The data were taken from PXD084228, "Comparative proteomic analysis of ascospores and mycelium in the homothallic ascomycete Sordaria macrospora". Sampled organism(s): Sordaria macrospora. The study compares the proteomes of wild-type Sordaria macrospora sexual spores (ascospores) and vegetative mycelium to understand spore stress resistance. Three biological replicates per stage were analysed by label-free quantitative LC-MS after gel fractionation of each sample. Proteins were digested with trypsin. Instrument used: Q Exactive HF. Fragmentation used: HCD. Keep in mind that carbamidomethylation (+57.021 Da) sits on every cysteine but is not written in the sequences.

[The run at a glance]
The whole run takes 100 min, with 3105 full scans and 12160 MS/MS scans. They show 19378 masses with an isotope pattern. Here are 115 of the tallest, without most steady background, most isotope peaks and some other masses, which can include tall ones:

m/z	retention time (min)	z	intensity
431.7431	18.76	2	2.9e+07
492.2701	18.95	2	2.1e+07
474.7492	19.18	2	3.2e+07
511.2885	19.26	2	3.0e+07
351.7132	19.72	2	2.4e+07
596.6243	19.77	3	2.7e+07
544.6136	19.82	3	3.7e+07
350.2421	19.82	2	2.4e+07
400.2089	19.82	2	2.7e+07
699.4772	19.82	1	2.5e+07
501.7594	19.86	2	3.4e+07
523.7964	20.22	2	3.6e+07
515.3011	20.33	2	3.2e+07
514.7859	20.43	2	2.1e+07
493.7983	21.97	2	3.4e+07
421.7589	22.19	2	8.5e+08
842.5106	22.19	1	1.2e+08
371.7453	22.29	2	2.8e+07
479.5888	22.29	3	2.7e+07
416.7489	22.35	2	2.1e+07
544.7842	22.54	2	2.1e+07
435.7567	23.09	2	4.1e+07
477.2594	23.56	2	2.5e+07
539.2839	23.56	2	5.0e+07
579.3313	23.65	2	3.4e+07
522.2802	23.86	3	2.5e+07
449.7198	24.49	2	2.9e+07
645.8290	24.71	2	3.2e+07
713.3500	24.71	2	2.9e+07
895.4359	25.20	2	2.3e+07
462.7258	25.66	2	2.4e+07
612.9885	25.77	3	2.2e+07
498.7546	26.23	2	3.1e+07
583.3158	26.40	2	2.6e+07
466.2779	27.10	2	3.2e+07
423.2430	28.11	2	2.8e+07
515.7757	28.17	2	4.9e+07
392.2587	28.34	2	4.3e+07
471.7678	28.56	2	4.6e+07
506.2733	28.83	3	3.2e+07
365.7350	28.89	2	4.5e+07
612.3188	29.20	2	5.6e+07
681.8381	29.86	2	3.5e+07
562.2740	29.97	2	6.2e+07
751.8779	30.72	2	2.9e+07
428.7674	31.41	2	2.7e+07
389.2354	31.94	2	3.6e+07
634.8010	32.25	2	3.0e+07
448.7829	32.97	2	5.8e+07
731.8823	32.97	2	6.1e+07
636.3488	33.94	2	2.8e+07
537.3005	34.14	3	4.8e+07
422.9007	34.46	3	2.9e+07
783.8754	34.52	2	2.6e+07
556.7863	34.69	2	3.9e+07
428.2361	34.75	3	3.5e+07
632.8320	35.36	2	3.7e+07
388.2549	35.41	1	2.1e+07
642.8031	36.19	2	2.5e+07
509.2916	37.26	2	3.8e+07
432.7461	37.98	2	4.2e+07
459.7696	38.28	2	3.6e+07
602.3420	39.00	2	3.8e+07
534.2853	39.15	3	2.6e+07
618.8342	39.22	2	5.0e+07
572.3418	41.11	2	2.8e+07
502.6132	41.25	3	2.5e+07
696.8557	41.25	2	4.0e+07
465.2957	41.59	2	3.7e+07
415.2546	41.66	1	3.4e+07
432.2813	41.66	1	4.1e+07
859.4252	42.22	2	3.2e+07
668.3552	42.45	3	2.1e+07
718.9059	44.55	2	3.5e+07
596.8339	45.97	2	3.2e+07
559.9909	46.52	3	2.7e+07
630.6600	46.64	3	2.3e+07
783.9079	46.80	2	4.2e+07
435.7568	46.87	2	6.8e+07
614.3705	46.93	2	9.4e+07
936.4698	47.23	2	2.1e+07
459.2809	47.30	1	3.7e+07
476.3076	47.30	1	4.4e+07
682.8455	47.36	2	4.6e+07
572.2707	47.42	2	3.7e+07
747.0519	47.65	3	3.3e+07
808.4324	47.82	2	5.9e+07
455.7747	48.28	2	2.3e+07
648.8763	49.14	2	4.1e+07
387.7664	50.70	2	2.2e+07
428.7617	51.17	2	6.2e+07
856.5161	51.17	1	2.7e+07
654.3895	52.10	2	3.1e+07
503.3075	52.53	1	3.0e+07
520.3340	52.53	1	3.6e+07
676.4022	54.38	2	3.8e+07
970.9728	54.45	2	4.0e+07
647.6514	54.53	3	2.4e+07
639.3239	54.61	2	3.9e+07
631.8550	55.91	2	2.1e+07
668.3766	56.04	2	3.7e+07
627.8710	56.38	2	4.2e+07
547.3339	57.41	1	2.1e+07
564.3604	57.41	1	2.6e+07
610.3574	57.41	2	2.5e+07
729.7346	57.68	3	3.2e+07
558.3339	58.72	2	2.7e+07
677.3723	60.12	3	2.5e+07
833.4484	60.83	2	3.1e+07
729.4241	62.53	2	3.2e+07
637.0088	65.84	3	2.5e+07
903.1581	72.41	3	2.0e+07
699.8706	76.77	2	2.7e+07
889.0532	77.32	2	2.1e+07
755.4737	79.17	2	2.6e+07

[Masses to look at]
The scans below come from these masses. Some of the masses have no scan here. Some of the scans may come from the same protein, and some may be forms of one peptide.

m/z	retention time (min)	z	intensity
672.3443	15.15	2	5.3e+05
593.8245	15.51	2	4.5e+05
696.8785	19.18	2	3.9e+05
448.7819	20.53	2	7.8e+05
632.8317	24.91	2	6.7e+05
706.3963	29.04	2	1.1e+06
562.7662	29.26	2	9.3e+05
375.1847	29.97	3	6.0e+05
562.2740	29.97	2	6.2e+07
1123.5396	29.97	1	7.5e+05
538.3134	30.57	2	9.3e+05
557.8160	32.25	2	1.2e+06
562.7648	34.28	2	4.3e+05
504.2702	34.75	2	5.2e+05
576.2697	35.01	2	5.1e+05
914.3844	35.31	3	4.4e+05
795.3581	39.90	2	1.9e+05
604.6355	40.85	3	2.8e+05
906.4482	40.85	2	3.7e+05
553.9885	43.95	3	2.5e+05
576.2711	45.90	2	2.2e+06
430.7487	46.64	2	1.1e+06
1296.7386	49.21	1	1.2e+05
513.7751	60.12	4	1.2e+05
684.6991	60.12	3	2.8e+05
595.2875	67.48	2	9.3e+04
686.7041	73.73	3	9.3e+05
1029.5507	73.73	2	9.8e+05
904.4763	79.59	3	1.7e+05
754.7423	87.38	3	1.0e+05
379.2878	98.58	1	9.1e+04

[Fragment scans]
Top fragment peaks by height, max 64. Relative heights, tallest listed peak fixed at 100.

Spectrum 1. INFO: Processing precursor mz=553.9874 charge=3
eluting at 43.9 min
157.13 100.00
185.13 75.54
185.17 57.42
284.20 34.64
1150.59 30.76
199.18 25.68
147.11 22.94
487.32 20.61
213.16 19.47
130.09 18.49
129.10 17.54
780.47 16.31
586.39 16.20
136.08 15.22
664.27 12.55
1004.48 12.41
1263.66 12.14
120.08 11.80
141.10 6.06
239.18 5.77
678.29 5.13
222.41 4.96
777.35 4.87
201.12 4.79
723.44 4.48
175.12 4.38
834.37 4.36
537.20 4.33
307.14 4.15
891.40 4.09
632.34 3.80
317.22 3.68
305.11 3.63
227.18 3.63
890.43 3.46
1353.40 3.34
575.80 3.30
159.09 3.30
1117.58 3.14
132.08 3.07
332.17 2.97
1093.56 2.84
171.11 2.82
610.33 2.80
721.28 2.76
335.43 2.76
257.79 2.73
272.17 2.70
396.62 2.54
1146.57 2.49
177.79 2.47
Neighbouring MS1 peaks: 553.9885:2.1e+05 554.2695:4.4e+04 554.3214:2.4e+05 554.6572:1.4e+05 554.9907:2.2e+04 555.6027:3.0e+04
Best match: LLIGIGLIERDYER
Assignment confidence: 90%
Other candidates: none in contention
Fragment annotation: 1150.59 [y9]; 199.18 [a2]; 136.08 [imm Y]; 1263.66 [y10]; 175.12 [y1]; 632.34 [y10(2+)]; 227.18 [b2]; 575.80 [y9(2+)]; 1093.56 [y8]

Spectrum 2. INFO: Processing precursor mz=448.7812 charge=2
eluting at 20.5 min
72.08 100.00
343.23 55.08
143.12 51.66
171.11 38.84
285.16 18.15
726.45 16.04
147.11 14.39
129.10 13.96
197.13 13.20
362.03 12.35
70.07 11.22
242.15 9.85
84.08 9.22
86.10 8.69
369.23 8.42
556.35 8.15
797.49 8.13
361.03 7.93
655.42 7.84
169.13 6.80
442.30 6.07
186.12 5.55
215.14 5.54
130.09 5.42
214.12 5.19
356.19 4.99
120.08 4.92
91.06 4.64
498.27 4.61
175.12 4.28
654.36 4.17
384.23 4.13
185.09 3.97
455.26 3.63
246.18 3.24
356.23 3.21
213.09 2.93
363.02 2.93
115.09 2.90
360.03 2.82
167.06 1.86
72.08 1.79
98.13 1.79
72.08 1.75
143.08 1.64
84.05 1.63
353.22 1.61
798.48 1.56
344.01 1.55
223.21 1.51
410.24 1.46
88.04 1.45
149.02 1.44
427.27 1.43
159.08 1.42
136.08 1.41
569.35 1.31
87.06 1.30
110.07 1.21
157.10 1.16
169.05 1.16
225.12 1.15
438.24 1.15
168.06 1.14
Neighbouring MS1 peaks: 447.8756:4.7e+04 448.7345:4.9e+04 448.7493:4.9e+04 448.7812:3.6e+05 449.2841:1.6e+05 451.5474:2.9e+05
Best match: VAAVNVPVK
Assignment confidence: 99%
Other candidates: none in contention
Fragment annotation: 72.08 [imm V]; 343.23 [y3]; 143.12 [a2]; 171.11 [b2]; 285.16 [AVN internal]; 726.45 [y7]; 147.11 [y1]; 129.10 [y1-H2O]; 197.13 [VP internal]; 70.07 [imm P]; 242.15 [b3]; 84.08 [imm K-NH3]; 556.35 [y5]; 797.49 [y8]; 655.42 [y6]; 169.13 [VP-CO internal]; 442.30 [y4]; 186.12 [VN-CO internal]; 130.09 [y1-NH3]; 214.12 [VN internal]; 356.19 [AAVN internal]; 384.23 [AVNV internal]; 455.26 [b5]; 246.18 [y2]; 115.09 [AA-CO internal]; 143.08 [AA internal]; 410.24 [VNVP internal]; 427.27 [a5]; 87.06 [imm N]; 438.24 [b5-NH3]

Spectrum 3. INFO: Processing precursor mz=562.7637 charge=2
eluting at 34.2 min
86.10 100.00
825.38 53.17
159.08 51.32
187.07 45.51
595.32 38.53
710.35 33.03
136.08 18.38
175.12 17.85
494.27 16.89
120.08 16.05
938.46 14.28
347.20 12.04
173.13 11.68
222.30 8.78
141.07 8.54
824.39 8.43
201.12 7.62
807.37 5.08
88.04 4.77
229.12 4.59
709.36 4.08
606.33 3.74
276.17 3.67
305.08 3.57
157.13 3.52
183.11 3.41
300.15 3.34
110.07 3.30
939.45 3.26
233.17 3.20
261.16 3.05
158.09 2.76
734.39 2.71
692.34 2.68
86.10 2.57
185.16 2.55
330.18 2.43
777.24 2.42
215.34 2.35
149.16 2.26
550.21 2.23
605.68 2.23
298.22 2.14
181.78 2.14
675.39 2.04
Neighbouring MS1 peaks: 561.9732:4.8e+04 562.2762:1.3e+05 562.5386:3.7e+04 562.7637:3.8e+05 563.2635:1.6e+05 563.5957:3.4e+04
Best match: DALDN[+0.9840]TFATR
Assignment confidence: 99%
Other candidates: none in contention
Fragment annotation: 86.10 [imm L/I]; 825.38 [y7]; 159.08 [a2]; 187.07 [b2]; 595.32 [y5]; 710.35 [y6]; 175.12 [y1]; 494.27 [y4]; 120.08 [imm F]; 938.46 [y8]; 347.20 [y3]; 201.12 [LD-CO internal]; 807.37 [y7-H2O]; 88.04 [a1]; 229.12 [LD internal]; 276.17 [y2]; 300.15 [b3]; 158.09 [y1-NH3]; 692.34 [y6-H2O]; 330.18 [y3-NH3]

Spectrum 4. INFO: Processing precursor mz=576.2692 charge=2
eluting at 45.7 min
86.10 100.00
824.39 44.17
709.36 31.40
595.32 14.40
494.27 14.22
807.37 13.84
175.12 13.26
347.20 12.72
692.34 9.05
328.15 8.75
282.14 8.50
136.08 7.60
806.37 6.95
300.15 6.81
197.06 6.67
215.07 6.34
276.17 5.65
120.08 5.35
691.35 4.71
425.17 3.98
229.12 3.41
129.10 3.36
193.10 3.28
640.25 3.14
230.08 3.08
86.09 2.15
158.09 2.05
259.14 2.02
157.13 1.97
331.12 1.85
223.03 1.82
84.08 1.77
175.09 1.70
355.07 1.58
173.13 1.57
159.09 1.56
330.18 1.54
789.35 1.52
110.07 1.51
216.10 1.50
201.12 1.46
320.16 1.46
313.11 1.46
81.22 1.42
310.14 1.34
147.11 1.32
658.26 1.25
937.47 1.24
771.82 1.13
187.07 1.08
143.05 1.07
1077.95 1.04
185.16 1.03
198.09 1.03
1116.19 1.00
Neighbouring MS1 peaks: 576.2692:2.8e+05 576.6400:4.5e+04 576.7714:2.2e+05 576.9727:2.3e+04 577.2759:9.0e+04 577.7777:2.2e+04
Compared with scan 3, this peptide measures about 27.01 Da heavier. Recurring here: scan 3's y1, y2, y3, y4 and y5.
Best match: [+27.9949]-DALDNTFATR
Assignment confidence: 85%
Other candidates: none in contention
Fragment annotation: 86.10 [imm L/I]; 824.39 [y7]; 709.36 [y6]; 595.32 [y5]; 494.27 [y4]; 807.37 [y7-NH3]; 175.12 [y1]; 347.20 [y3]; 692.34 [y6-NH3]; 328.15 [b3]; 806.37 [y7-H2O]; 300.15 [a3]; 197.06 [b2-H2O]; 215.07 [b2]; 276.17 [y2]; 120.08 [imm F]; 691.35 [y6-H2O]; 425.17 [b4-H2O]; 229.12 [LD internal]; 640.25 [b6-H2O]; 230.08 [DN internal]; 158.09 [y1-NH3]; 259.14 [y2-NH3]; 331.12 [DNT internal]; 330.18 [y3-NH3]; 216.10 [NT internal]; 201.12 [LD-CO internal]; 320.16 [TFA internal]; 313.11 [DNT-H2O internal]; 310.14 [b3-H2O]; 937.47 [y8]; 187.07 [a2]; 198.09 [NT-H2O internal]

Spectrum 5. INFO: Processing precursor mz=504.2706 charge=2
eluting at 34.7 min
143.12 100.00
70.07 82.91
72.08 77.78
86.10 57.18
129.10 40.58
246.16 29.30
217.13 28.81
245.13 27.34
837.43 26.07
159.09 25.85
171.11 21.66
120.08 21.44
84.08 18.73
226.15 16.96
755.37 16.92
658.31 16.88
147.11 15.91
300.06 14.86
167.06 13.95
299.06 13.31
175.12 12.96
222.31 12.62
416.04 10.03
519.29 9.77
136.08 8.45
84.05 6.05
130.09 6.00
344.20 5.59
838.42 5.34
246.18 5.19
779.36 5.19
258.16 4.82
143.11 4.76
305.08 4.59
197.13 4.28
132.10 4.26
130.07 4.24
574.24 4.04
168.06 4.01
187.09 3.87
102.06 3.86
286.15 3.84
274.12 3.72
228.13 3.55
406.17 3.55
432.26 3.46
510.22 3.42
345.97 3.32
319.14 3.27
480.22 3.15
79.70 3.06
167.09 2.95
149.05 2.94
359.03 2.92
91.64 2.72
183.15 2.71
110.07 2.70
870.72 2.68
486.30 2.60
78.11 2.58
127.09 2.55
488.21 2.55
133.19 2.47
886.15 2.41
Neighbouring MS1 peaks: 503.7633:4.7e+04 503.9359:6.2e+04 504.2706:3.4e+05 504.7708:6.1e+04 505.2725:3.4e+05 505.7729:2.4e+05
Best match: AVGNFSWVK
Assignment confidence: 99%
Other candidates: none in contention
Fragment annotation: 143.12 [a2]; 72.08 [imm V]; 129.10 [y1-H2O]; 837.43 [y7]; 159.09 [imm W]; 171.11 [b2]; 120.08 [imm F]; 84.08 [imm K-NH3]; 147.11 [y1]; 519.29 [y4]; 130.09 [y1-NH3]; 246.18 [y2]; 228.13 [b3]; 406.17 [GNFS internal]; 432.26 [y3]; 319.14 [GNF internal]

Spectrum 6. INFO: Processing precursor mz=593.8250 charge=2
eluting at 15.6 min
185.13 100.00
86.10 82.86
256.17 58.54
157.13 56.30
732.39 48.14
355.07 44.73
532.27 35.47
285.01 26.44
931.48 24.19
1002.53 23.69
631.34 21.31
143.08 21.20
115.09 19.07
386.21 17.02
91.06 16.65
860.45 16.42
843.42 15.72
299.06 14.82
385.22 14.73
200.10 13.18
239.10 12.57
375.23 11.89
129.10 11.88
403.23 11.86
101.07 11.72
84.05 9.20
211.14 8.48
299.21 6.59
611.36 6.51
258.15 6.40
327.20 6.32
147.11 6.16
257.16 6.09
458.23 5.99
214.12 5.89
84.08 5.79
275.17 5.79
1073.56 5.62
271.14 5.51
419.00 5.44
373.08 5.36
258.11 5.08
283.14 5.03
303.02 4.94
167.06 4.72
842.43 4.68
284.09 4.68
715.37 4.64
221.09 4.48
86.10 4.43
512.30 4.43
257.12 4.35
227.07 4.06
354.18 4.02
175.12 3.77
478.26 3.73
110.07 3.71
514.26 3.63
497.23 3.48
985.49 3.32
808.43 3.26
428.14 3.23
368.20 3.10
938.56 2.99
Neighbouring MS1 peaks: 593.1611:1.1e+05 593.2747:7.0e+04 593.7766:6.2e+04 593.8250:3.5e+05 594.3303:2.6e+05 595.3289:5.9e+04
Best match: LAAAQTVEQQK
Assignment confidence: 99%
Other candidates: none in contention
Fragment annotation: 185.13 [b2]; 86.10 [imm L/I]; 256.17 [b3]; 157.13 [a2]; 732.39 [y6]; 532.27 [y4]; 931.48 [y8]; 1002.53 [y9]; 631.34 [y5]; 143.08 [AA internal]; 115.09 [AA-CO internal]; 386.21 [y3-NH3]; 860.45 [y7]; 843.42 [y7-NH3]; 385.22 [y3-H2O]; 200.10 [AQ internal]; 129.10 [y1-H2O]; 403.23 [y3]; 101.07 [imm Q]; 84.05 [imm E-H2O]; 299.21 [a4]; 258.15 [y2-NH3]; 327.20 [b4]; 147.11 [y1]; 458.23 [QTVE internal]; 214.12 [AAA internal]; 84.08 [imm K-NH3]; 275.17 [y2]; 1073.56 [y10]; 271.14 [AAQ internal]; 842.43 [y7-H2O]; 715.37 [y6-NH3]; 257.12 [QQ internal]; 514.26 [y4-H2O]; 985.49 [y9-NH3]

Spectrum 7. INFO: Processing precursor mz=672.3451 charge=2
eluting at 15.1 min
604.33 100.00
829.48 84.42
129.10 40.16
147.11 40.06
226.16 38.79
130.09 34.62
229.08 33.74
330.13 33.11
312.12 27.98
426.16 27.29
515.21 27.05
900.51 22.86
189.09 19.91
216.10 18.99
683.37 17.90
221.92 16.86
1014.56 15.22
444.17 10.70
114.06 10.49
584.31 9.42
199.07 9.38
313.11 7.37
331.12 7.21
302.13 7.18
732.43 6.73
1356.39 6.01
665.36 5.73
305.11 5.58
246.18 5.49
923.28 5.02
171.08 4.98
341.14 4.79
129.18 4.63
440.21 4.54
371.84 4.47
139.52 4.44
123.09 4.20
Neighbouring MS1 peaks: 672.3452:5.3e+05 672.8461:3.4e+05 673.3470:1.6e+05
Best match: [+42.0106]-ADTNAPKPSSSVK
Assignment confidence: 99%
Other candidates: none in contention
Fragment annotation: 604.33 [y6]; 829.48 [y8]; 129.10 [y1-H2O]; 147.11 [y1]; 226.16 [PK internal]; 130.09 [y1-NH3]; 229.08 [b2]; 330.13 [b3]; 312.12 [b3-H2O]; 426.16 [b4-H2O]; 515.21 [b5]; 900.51 [y9]; 216.10 [TN internal]; 1014.56 [y10]; 444.17 [b4]; 114.06 [b1]; 584.31 [PKPSSS internal]; 313.11 [DTN-H2O internal]; 331.12 [DTN internal]; 302.13 [a3]; 732.43 [y7]; 246.18 [y2]

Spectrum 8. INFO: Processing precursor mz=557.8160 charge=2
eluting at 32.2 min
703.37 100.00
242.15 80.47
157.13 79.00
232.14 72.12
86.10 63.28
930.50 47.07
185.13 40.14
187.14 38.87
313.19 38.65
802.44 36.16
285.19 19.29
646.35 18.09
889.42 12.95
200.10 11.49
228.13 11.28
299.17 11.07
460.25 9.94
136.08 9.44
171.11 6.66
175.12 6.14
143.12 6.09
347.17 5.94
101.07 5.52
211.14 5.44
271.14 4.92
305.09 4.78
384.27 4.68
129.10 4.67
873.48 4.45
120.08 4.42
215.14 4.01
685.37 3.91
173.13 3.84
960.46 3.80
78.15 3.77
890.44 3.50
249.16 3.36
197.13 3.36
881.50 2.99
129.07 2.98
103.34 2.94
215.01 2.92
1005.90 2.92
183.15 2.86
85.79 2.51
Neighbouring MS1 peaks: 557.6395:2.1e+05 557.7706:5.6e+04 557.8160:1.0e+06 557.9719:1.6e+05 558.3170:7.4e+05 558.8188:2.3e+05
Best match: ALGAVGSVIDGR
Assignment confidence: 99%
Other candidates: none in contention
Fragment annotation: 703.37 [y7]; 242.15 [b3]; 157.13 [a2]; 232.14 [y2]; 86.10 [imm L/I]; 930.50 [y10]; 185.13 [b2]; 313.19 [b4]; 802.44 [y8]; 285.19 [a4]; 646.35 [y6]; 228.13 [GAV internal]; 460.25 [y4]; 171.11 [LG internal]; 175.12 [y1]; 143.12 [LG-CO internal]; 347.17 [y3]; 101.07 [GA-CO internal]; 873.48 [y9]; 685.37 [y7-H2O]; 129.07 [GA internal]

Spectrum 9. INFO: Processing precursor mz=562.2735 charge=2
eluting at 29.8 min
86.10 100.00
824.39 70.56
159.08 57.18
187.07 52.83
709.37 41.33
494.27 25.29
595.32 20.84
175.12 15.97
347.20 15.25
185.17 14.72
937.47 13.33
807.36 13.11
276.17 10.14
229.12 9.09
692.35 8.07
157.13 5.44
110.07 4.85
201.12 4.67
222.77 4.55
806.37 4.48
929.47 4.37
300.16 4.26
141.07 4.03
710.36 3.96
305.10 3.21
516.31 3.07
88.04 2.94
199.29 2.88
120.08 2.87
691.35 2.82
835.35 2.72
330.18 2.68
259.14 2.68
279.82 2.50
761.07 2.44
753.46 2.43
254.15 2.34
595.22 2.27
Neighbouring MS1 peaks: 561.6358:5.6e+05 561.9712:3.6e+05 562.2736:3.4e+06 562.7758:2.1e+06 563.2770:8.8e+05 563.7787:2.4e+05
Relative to scan 3, the neutral mass is about 0.98 Da lighter. Shared peaks include that scan's b2, b3, y1, y2, y3, y4 and y5. Shifted by that mass: scan 3's y6 to 709.37, y7 to 824.39, y8 to 937.47.
Best match: DALDNTFATR
Assignment confidence: 99%
Other candidates: none in contention
Fragment annotation: 86.10 [imm L/I]; 824.39 [y7]; 159.08 [a2]; 187.07 [b2]; 709.37 [y6]; 494.27 [y4]; 595.32 [y5]; 175.12 [y1]; 347.20 [y3]; 937.47 [y8]; 807.36 [y7-NH3]; 276.17 [y2]; 229.12 [LD internal]; 201.12 [LD-CO internal]; 806.37 [y7-H2O]; 300.16 [b3]; 88.04 [a1]; 120.08 [imm F]; 691.35 [y6-H2O]; 330.18 [y3-NH3]; 259.14 [y2-NH3]

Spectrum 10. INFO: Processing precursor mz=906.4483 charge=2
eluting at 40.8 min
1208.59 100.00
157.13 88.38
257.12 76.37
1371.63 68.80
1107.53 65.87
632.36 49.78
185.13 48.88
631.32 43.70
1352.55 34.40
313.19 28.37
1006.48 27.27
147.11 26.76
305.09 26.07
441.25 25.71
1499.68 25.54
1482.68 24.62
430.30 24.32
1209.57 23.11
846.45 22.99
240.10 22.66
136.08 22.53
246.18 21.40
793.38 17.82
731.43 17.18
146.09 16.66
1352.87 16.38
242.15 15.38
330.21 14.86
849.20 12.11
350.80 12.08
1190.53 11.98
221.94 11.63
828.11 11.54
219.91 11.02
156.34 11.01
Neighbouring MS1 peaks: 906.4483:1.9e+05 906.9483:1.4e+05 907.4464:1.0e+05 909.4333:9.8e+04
Best match: ALQQYTTCDVSDALVK
Assignment confidence: 99%
Other candidates: none in contention
Fragment annotation: 1208.59 [y11]; 157.13 [a2]; 257.12 [QQ internal]; 1371.63 [y12]; 1107.53 [y10]; 632.36 [y6]; 185.13 [b2]; 313.19 [b3]; 1006.48 [y9]; 147.11 [y1]; 441.25 [b4]; 1499.68 [y13]; 1482.68 [y13-NH3]; 430.30 [y4]; 846.45 [y8]; 136.08 [imm Y]; 246.18 [y2]; 731.43 [y7]; 242.15 [LQ internal]

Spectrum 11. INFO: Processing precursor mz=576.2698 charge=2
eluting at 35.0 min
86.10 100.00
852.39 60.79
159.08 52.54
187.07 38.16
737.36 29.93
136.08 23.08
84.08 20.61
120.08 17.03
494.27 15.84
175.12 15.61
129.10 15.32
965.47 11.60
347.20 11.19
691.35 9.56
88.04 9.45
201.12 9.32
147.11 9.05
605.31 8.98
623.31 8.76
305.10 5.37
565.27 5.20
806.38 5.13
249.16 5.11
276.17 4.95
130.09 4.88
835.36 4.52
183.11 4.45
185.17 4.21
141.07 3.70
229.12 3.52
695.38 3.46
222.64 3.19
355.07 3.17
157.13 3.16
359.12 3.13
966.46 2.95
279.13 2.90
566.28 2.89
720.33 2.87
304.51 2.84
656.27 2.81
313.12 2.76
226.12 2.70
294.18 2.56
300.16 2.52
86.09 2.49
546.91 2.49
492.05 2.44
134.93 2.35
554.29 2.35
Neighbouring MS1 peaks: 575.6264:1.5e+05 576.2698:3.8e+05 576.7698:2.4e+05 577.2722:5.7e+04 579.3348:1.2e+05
The same precursor as scan 4, but 11 min earlier. A modification may sit on another residue here, which would move the fragments between the two sites. The peaks in common include that scan's y1, y2, y3 and y4.
Best match: DALDNT[+27.9949]FATR
Assignment confidence: 90%
Other candidates: none in contention
Fragment annotation: 86.10 [imm L/I]; 852.39 [y7]; 159.08 [a2]; 187.07 [b2]; 737.36 [y6]; 120.08 [imm F]; 494.27 [y4]; 175.12 [y1]; 965.47 [y8]; 347.20 [y3]; 88.04 [a1]; 201.12 [LD-CO internal]; 605.31 [y5-H2O]; 623.31 [y5]; 276.17 [y2]; 835.36 [y7-NH3]; 229.12 [LD internal]; 359.12 [DNT[+27.9949] internal]; 720.33 [y6-NH3]; 300.16 [b3]

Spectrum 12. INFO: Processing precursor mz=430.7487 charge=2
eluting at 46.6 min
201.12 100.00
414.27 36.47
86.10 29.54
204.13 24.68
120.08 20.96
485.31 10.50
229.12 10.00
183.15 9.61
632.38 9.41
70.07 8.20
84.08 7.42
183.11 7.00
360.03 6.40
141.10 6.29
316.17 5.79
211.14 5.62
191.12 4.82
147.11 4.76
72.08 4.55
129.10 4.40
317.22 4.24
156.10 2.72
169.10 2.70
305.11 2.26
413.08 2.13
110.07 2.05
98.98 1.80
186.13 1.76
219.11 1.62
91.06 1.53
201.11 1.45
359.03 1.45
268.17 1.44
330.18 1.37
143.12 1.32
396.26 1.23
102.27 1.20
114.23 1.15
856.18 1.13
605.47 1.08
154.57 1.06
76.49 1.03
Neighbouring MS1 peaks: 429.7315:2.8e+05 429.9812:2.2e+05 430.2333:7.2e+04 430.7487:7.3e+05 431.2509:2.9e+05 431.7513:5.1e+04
Best match: DLFAPIGK
Assignment confidence: 99%
Other candidates: none in contention
Fragment annotation: 201.12 [a2]; 414.27 [y4]; 86.10 [imm L/I]; 204.13 [y2]; 120.08 [imm F]; 485.31 [y5]; 229.12 [b2]; 183.15 [PI-CO internal]; 632.38 [y6]; 70.07 [imm P]; 84.08 [imm K-NH3]; 141.10 [AP-CO internal]; 316.17 [FAP internal]; 211.14 [PI internal]; 191.12 [FA-CO internal]; 147.11 [y1]; 129.10 [y1-H2O]; 317.22 [y3]; 169.10 [AP internal]; 186.13 [y2-H2O]; 219.11 [FA internal]; 268.17 [PIG internal]; 396.26 [y4-H2O]

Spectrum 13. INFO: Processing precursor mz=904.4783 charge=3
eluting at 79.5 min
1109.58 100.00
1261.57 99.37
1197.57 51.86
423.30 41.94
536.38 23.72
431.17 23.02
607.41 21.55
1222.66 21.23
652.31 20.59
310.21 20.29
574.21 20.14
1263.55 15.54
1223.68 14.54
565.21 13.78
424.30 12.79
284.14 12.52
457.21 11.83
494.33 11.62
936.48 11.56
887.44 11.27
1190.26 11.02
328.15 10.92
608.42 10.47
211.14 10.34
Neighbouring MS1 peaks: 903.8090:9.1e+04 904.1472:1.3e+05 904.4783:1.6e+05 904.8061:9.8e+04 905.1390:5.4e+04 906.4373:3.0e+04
Best match: IPVLIAN[+0.9840]GSQDLLLPTENSYLM[+15.9949]YK as its M+2 isotope
Assignment confidence: 85%
Other candidates: none in contention
Fragment annotation: 1109.58 [b11]; 1261.57 [y10]; 423.30 [b4]; 536.38 [b5]; 607.41 [b6]; 1222.66 [b12]; 310.21 [b3]; 457.21 [y3]; 494.33 [PVLIA internal]; 328.15 [PTE internal]; 211.14 [b2]

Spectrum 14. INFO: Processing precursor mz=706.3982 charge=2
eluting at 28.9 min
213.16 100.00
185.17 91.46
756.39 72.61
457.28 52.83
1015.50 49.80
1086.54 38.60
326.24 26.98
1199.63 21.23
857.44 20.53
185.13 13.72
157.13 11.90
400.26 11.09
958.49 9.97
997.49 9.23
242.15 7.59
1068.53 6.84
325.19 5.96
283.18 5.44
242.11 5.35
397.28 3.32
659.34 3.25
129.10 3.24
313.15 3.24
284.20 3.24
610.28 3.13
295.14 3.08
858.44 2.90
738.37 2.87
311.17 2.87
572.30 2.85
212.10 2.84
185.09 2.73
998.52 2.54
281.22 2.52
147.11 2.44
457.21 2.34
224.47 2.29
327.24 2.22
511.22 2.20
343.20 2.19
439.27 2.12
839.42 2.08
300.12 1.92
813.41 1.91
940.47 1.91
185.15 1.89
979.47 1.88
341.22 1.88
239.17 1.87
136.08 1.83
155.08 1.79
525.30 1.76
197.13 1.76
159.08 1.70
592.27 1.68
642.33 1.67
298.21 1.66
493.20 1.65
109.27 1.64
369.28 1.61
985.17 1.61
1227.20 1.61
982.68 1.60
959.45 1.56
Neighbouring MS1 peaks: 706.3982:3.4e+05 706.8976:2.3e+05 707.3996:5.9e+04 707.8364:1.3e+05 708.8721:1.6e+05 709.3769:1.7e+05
Best match: LVLAGTTPSDGPGVK
Assignment confidence: 99%
Other candidates: none in contention
Fragment annotation: 213.16 [b2]; 185.17 [a2]; 756.39 [y8]; 457.28 [y5]; 1015.50 [y11]; 1086.54 [y12]; 326.24 [b3]; 1199.63 [y13]; 857.44 [y9]; 185.13 [LA internal]; 157.13 [LA-CO internal]; 400.26 [y4]; 958.49 [y10]; 997.49 [y11-H2O]; 242.15 [LAG internal]; 1068.53 [y12-H2O]; 397.28 [b4]; 659.34 [y7]; 129.10 [y1-H2O]; 284.20 [VLA internal]; 738.37 [y8-H2O]; 311.17 [GPGV internal]; 572.30 [y6]; 212.10 [GPG internal]; 185.09 [PS internal]; 147.11 [y1]; 511.22 [PSDGPG internal]; 343.20 [LAGT internal]; 839.42 [y9-H2O]; 300.12 [PSD internal]; 940.47 [y10-H2O]; 341.22 [VLAG internal]; 155.08 [GP internal]; 159.08 [GT internal]

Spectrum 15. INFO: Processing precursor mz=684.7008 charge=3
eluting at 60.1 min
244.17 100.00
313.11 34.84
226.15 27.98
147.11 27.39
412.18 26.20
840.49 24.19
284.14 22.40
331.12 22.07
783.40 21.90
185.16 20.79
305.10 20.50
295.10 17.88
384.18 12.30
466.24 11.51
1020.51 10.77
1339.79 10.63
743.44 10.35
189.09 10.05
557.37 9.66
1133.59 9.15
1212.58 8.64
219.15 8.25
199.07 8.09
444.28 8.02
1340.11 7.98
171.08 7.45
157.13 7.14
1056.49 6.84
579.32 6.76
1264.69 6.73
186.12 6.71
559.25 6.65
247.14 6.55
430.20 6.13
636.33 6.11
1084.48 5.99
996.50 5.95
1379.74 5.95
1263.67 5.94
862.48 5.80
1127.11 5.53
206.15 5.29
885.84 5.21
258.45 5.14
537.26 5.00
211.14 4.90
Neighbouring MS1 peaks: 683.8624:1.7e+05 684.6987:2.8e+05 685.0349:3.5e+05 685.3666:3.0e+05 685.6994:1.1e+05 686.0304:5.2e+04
Best match: ESNVFVIGSEKPWISLPK, carrying a sodium ion in place of a proton (+21.982 Da) at an undetermined site
Assignment confidence: 90%
Other candidates: none in contention
Fragment annotation: 244.17 [y2]; 313.11 [b3-H2O]; 226.15 [y2-H2O]; 147.11 [y1]; 412.18 [b4-H2O]; 840.49 [y7]; 284.14 [PW internal]; 331.12 [b3]; 743.44 [y6]; 189.09 [a2]; 557.37 [y5]; 1212.58 [b11]; 219.15 [VF-CO internal]; 199.07 [b2-H2O]; 444.28 [y4]; 1056.49 [a10]; 559.25 [b5-H2O]; 247.14 [VF internal]; 430.20 [b4]; 1084.48 [b10]; 1263.67 [y11]; 211.14 [LP internal]

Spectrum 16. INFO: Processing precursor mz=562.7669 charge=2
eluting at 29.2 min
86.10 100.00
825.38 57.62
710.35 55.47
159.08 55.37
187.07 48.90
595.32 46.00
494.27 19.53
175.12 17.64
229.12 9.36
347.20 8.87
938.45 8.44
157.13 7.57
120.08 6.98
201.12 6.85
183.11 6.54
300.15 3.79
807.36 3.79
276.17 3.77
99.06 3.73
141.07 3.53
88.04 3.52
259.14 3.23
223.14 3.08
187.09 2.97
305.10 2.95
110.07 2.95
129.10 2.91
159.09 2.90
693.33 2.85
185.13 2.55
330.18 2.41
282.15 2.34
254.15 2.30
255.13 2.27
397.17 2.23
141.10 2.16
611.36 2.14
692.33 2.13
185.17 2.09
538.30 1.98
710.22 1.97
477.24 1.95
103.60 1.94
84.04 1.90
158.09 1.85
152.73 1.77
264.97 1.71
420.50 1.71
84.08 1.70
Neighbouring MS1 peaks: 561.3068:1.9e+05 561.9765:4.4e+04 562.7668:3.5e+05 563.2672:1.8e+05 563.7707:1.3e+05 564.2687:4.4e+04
The same precursor as scan 3, but 5 min earlier. Recurring here: that scan's y1, y2, y3, y4, y5, y6, y7 and y8.
Best match: DALDN[+0.9840]TFATR
Assignment confidence: 99%
Other candidates: none in contention
Fragment annotation: 86.10 [imm L/I]; 825.38 [y7]; 710.35 [y6]; 159.08 [a2]; 187.07 [b2]; 595.32 [y5]; 494.27 [y4]; 175.12 [y1]; 229.12 [LD internal]; 347.20 [y3]; 938.45 [y8]; 157.13 [AL-CO internal]; 120.08 [imm F]; 201.12 [LD-CO internal]; 300.15 [b3]; 807.36 [y7-H2O]; 276.17 [y2]; 88.04 [a1]; 259.14 [y2-NH3]; 693.33 [y6-NH3]; 185.13 [AL internal]; 330.18 [y3-NH3]; 282.15 [b3-H2O]; 397.17 [b4-H2O]; 692.33 [y6-H2O]; 477.24 [y4-NH3]; 158.09 [y1-NH3]

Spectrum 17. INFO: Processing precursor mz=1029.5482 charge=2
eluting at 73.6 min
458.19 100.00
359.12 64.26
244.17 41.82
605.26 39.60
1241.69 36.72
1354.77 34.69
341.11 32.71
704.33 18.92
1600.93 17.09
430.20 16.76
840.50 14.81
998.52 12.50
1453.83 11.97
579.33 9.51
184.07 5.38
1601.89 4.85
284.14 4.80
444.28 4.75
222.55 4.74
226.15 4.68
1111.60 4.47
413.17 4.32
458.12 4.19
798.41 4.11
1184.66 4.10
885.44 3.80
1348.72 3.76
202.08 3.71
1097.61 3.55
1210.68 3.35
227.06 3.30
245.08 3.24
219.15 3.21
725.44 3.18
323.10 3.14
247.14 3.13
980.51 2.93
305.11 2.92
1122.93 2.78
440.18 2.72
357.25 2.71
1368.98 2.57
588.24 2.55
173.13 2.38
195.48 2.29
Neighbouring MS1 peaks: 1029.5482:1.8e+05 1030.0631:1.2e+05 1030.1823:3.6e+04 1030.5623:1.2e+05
Relative to scan 15, the neutral mass is about 6.00 Da heavier. Recurring here: that scan's y2, y4 and y7.
Best match: [+27.9949]-ESNVFVIGSEKPWISLPK
Assignment confidence: 90%
Other candidates: none in contention
Fragment annotation: 458.19 [b4]; 359.12 [b3]; 244.17 [y2]; 605.26 [b5]; 1241.69 [y11]; 1354.77 [y12]; 341.11 [b3-H2O]; 704.33 [b6]; 840.50 [y7]; 1453.83 [y13]; 184.07 [SN-H2O internal]; 284.14 [PW internal]; 444.28 [y4]; 226.15 [y2-H2O]; 202.08 [SN internal]; 227.06 [b2-H2O]; 245.08 [b2]; 219.15 [VF-CO internal]; 725.44 [y6-H2O]; 247.14 [VF internal]; 440.18 [b4-H2O]; 357.25 [y3]

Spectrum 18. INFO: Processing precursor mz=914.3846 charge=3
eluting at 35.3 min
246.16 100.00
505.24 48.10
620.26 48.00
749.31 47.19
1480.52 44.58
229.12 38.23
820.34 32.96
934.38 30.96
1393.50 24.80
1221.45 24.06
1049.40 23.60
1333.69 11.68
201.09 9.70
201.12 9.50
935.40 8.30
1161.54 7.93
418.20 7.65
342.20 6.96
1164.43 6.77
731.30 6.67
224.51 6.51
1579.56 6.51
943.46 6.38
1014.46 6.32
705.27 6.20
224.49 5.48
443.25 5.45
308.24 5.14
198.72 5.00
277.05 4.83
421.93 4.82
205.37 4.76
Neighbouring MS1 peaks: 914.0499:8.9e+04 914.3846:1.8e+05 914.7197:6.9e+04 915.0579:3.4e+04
Best match: LDLTSDSAGTAEVSGDGDDNAEDSGDAR as its M+1 isotope
Assignment confidence: 99%
Other candidates: none in contention
Fragment annotation: 246.16 [y2]; 505.24 [y5]; 620.26 [y6]; 749.31 [y7]; 1480.52 [y15]; 229.12 [b2]; 820.34 [y8]; 934.38 [y9]; 1393.50 [y14]; 1221.45 [y12]; 1049.40 [y10]; 201.09 [y4-NH3(2+)]; 201.12 [a2]; 1161.54 [b12]; 418.20 [y4]; 342.20 [b3]; 1164.43 [y11]; 731.30 [y7-H2O]; 943.46 [b10-H2O]; 1014.46 [b11-H2O]; 443.25 [b4]

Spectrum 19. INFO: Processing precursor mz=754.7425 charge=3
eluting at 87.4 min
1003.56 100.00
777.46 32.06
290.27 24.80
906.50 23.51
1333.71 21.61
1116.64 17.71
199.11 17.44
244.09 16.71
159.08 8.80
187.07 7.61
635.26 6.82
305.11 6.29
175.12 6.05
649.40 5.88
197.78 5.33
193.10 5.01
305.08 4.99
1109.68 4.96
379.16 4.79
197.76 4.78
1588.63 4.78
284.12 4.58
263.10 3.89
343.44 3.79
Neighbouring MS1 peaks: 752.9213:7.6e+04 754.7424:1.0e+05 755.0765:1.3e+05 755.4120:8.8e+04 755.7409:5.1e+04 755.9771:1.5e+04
Best match: DAGYLDISPTILPEGAFTLIR
Assignment confidence: 90%
Other candidates: none in contention
Fragment annotation: 1003.56 [y9]; 777.46 [y7]; 906.50 [y8]; 1116.64 [y10]; 199.11 [PT internal]; 244.09 [b3]; 159.08 [a2]; 187.07 [b2]; 635.26 [b6]; 175.12 [y1]; 649.40 [y5]; 284.12 [PEG internal]

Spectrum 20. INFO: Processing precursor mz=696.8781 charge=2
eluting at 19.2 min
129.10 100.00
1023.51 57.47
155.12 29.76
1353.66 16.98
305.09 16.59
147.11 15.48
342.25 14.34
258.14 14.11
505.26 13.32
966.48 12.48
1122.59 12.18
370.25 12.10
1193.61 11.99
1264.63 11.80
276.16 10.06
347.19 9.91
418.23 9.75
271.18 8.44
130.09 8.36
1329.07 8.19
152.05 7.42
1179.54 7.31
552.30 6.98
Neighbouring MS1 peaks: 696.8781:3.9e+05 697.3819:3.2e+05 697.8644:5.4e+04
Best match: KAAVGYNALSAAEK
Assignment confidence: 99%
Other candidates: none in contention
Fragment annotation: 129.10 [y1-H2O]; 1023.51 [y10]; 147.11 [y1]; 342.25 [a4]; 258.14 [y2-H2O]; 505.26 [y5]; 966.48 [y9]; 1122.59 [y11]; 370.25 [b4]; 1193.61 [y12]; 1264.63 [y13]; 276.16 [y2]; 347.19 [y3]; 418.23 [y4]; 271.18 [b3]; 130.09 [y1-NH3]

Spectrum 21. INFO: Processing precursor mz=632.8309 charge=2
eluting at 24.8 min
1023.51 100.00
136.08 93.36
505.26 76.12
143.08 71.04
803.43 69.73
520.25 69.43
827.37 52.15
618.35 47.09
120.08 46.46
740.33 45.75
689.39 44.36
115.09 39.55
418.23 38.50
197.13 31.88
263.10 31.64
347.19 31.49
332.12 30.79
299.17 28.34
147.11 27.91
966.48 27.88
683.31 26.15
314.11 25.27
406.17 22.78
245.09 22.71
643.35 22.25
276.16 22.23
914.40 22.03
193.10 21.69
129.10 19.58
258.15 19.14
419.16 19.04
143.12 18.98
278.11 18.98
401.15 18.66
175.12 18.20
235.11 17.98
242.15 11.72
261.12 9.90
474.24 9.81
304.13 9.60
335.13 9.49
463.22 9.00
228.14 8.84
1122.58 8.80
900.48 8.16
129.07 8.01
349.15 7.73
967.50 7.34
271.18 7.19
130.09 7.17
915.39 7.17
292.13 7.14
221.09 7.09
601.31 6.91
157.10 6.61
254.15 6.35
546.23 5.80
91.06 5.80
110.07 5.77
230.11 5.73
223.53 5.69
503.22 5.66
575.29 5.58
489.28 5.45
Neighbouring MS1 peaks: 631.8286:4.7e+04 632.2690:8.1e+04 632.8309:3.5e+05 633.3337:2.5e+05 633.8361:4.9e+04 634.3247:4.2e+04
Relative to scan 20, this peptide measures about 128.09 Da lighter. The peaks in common include scan 20's y1, y2, y3, y4, y5, y10 and y11. Moved by the same mass: scan 20's b3 to 143.08 (b2 here), b4 to 242.15 (b3 here).
Best match: AAVGYNALSAAEK
Assignment confidence: 99%
Other candidates: none in contention
Fragment annotation: 1023.51 [y10]; 136.08 [imm Y]; 505.26 [y5]; 143.08 [b2]; 803.43 [y8]; 618.35 [y6]; 689.39 [y7]; 115.09 [a2]; 418.23 [y4]; 347.19 [y3]; 299.17 [b4]; 147.11 [y1]; 406.17 [GYNA internal]; 276.16 [y2]; 193.10 [GY-CO internal]; 129.10 [y1-H2O]; 258.15 [y2-H2O]; 278.11 [YN internal]; 242.15 [b3]; 335.13 [GYN internal]; 228.14 [AVG internal]; 1122.58 [y11]; 349.15 [YNA internal]; 271.18 [a4]; 130.09 [y1-NH3]; 221.09 [GY internal]; 157.10 [VG internal]; 230.11 [SAA internal]

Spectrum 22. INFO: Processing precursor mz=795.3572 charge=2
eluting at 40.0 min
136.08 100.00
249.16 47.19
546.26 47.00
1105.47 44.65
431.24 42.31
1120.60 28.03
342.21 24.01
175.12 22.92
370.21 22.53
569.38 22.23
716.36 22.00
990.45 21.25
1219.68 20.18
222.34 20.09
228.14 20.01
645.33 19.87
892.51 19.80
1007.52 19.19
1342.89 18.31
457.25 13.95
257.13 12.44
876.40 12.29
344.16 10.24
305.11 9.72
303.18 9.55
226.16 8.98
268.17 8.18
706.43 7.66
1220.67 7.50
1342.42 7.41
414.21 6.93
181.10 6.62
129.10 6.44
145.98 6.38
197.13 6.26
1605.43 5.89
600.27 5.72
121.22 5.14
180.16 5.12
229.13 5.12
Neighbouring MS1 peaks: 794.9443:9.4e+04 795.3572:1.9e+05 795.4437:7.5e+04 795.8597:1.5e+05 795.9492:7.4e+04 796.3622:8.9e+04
Best match: [-17.0265]-QPYIDNCAVDQQR
Assignment confidence: 99%
Other candidates: none in contention
Fragment annotation: 136.08 [imm Y]; 546.26 [y4]; 1105.47 [y9]; 431.24 [y3]; 175.12 [y1]; 716.36 [y6]; 990.45 [y8]; 645.33 [y5]; 257.13 [QQ internal]; 876.40 [y7]; 344.16 [a3]; 303.18 [y2]; 414.21 [y3-NH3]; 181.10 [a2]; 600.27 [b5]; 229.13 [QQ-CO internal]

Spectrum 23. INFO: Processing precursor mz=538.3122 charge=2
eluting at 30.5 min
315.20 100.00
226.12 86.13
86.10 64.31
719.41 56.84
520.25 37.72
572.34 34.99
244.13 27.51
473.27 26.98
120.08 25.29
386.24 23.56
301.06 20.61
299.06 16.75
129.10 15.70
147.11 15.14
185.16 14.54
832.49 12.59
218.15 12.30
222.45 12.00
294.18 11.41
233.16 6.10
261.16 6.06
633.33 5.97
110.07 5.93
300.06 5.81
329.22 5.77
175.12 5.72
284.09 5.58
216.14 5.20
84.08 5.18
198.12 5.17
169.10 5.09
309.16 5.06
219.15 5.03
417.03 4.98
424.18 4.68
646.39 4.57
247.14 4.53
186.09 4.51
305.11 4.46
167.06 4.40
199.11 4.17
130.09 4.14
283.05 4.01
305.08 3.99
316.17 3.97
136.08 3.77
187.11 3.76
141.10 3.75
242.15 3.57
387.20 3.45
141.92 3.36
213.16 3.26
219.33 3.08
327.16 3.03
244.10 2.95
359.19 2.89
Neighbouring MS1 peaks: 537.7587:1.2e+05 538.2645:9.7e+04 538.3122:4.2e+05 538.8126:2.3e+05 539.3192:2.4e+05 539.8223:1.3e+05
Best match: GSVIFVSAPAK
Assignment confidence: 99%
Other candidates: none in contention
Fragment annotation: 315.20 [y3]; 226.12 [b3-H2O]; 86.10 [imm L/I]; 719.41 [y7]; 572.34 [y6]; 244.13 [b3]; 473.27 [y5]; 120.08 [imm F]; 386.24 [y4]; 129.10 [y1-H2O]; 147.11 [y1]; 185.16 [VI-CO internal]; 832.49 [y8]; 218.15 [y2]; 233.16 [IF-CO internal]; 261.16 [IF internal]; 216.14 [a3]; 84.08 [imm K-NH3]; 169.10 [AP internal]; 219.15 [FV-CO internal]; 247.14 [FV internal]; 130.09 [y1-NH3]; 187.11 [SV internal]; 141.10 [AP-CO internal]; 213.16 [VI internal]; 327.16 [SAPA internal]

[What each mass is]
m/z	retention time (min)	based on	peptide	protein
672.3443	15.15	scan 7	[+42.0106]-ADTNAPKPSSSVK	Vacuolar protein sorting-associated protein 21 (A0A8S8ZRD8)
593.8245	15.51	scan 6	LAAAQTVEQQK	AB hydrolase-1 domain-containing protein (A0A8S8ZRK5)
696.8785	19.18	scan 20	KAAVGYNALSAAEK	HMG box domain-containing protein (A0A8S9A3V6)
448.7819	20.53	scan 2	VAAVNVPVK	Uncharacterized protein (A0A8S9A0Y1)
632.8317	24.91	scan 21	AAVGYNALSAAEK	HMG box domain-containing protein (A0A8S9A3V6)
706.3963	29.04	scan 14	LVLAGTTPSDGPGVK	AB hydrolase-1 domain-containing protein (A0A8S8ZRK5)
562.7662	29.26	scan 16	DALDN[+0.9840]TFATR	40S ribosomal protein S4 (A0A8S9A292)
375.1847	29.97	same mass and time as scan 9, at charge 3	DALDNTFATR	40S ribosomal protein S4 (A0A8S9A292)
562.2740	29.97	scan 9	DALDNTFATR	40S ribosomal protein S4 (A0A8S9A292)
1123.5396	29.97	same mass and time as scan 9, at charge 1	DALDNTFATR	40S ribosomal protein S4 (A0A8S9A292)
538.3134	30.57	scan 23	GSVIFVSAPAK	Uncharacterized protein (A0A8S9A0Y1)
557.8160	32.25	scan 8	ALGAVGSVIDGR	Uncharacterized protein (A0A8S9A0Y1)
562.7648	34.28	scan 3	DALDN[+0.9840]TFATR	40S ribosomal protein S4 (A0A8S9A292)
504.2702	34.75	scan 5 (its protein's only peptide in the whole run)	AVGNFSWVK	Uncharacterized protein (A0A8S8ZXB7) (rests on one peptide)
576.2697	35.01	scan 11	DALDNT[+27.9949]FATR	40S ribosomal protein S4 (A0A8S9A292)
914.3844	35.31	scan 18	LDLTSDSAGTAEVSGDGDDNAEDSGDAR as its M+1 isotope	Vacuolar protein sorting-associated protein 21 (A0A8S8ZRD8)
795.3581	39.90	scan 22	[-17.0265]-QPYIDNCAVDQQR	HMG box domain-containing protein (A0A8S9A3V6)
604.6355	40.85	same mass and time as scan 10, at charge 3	ALQQYTTCDVSDALVK	Uncharacterized protein (A0A8S9A0Y1)
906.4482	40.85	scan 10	ALQQYTTCDVSDALVK	Uncharacterized protein (A0A8S9A0Y1)
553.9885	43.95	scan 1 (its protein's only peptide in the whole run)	LLIGIGLIERDYER	Uncharacterized protein (A0A8S9A7U0) (rests on one peptide)
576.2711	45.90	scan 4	[+27.9949]-DALDNTFATR	40S ribosomal protein S4 (A0A8S9A292)
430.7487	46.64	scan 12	DLFAPIGK	AB hydrolase-1 domain-containing protein (A0A8S8ZRK5)
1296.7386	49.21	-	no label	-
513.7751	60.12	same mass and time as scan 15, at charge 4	ESNVFVIGSEKPWISLPK and a sodium ion in place of a proton (+21.982 Da), position not fixed by the fragments	40S ribosomal protein S4 (A0A8S9A292)
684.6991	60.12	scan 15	ESNVFVIGSEKPWISLPK with a sodium ion in place of a proton (+21.982 Da); the site is not settled	40S ribosomal protein S4 (A0A8S9A292)
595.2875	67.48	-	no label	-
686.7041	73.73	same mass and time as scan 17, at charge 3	[+27.9949]-ESNVFVIGSEKPWISLPK	40S ribosomal protein S4 (A0A8S9A292)
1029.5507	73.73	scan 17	[+27.9949]-ESNVFVIGSEKPWISLPK	40S ribosomal protein S4 (A0A8S9A292)
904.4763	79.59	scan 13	IPVLIAN[+0.9840]GSQDLLLPTENSYLM[+15.9949]YK as its M+2 isotope	AB hydrolase-1 domain-containing protein (A0A8S8ZRK5)
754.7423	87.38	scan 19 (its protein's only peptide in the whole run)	DAGYLDISPTILPEGAFTLIR	Ubiquinone biosynthesis protein (A0A8S8ZNR8) (rests on one peptide)
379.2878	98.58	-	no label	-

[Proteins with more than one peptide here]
- Scans 2, 8, 10 and 23: 4 peptides of Uncharacterized protein (SMACR_00505, A0A8S9A0Y1). These scans cover residues 12-27, 83-93, 109-120 and 150-158 of its 225 residues.
- Scans 3, 4, 9, 11, 15, 16 and 17: 2 peptides of 40S ribosomal protein S4 (SMACR_05267, A0A8S9A292). These scans cover residues 212-239 of its 261 residues.
- Scans 6, 12, 13 and 14: 4 peptides of AB hydrolase-1 domain-containing protein (SMACR_05061, A0A8S8ZRK5). These scans cover residues 9-16, 135-149, 162-172 and 238-261 of its 308 residues.
- Scans 7 and 18: 2 peptides of Vacuolar protein sorting-associated protein 21 (SMACR_02172, A0A8S8ZRD8). These scans cover residues 2-14 and 127-154 of its 236 residues.
- Scans 20, 21 and 22: 3 peptides of HMG box domain-containing protein (SMACR_04352, A0A8S9A3V6). These scans cover residues 185-198 and 302-314 of its 328 residues.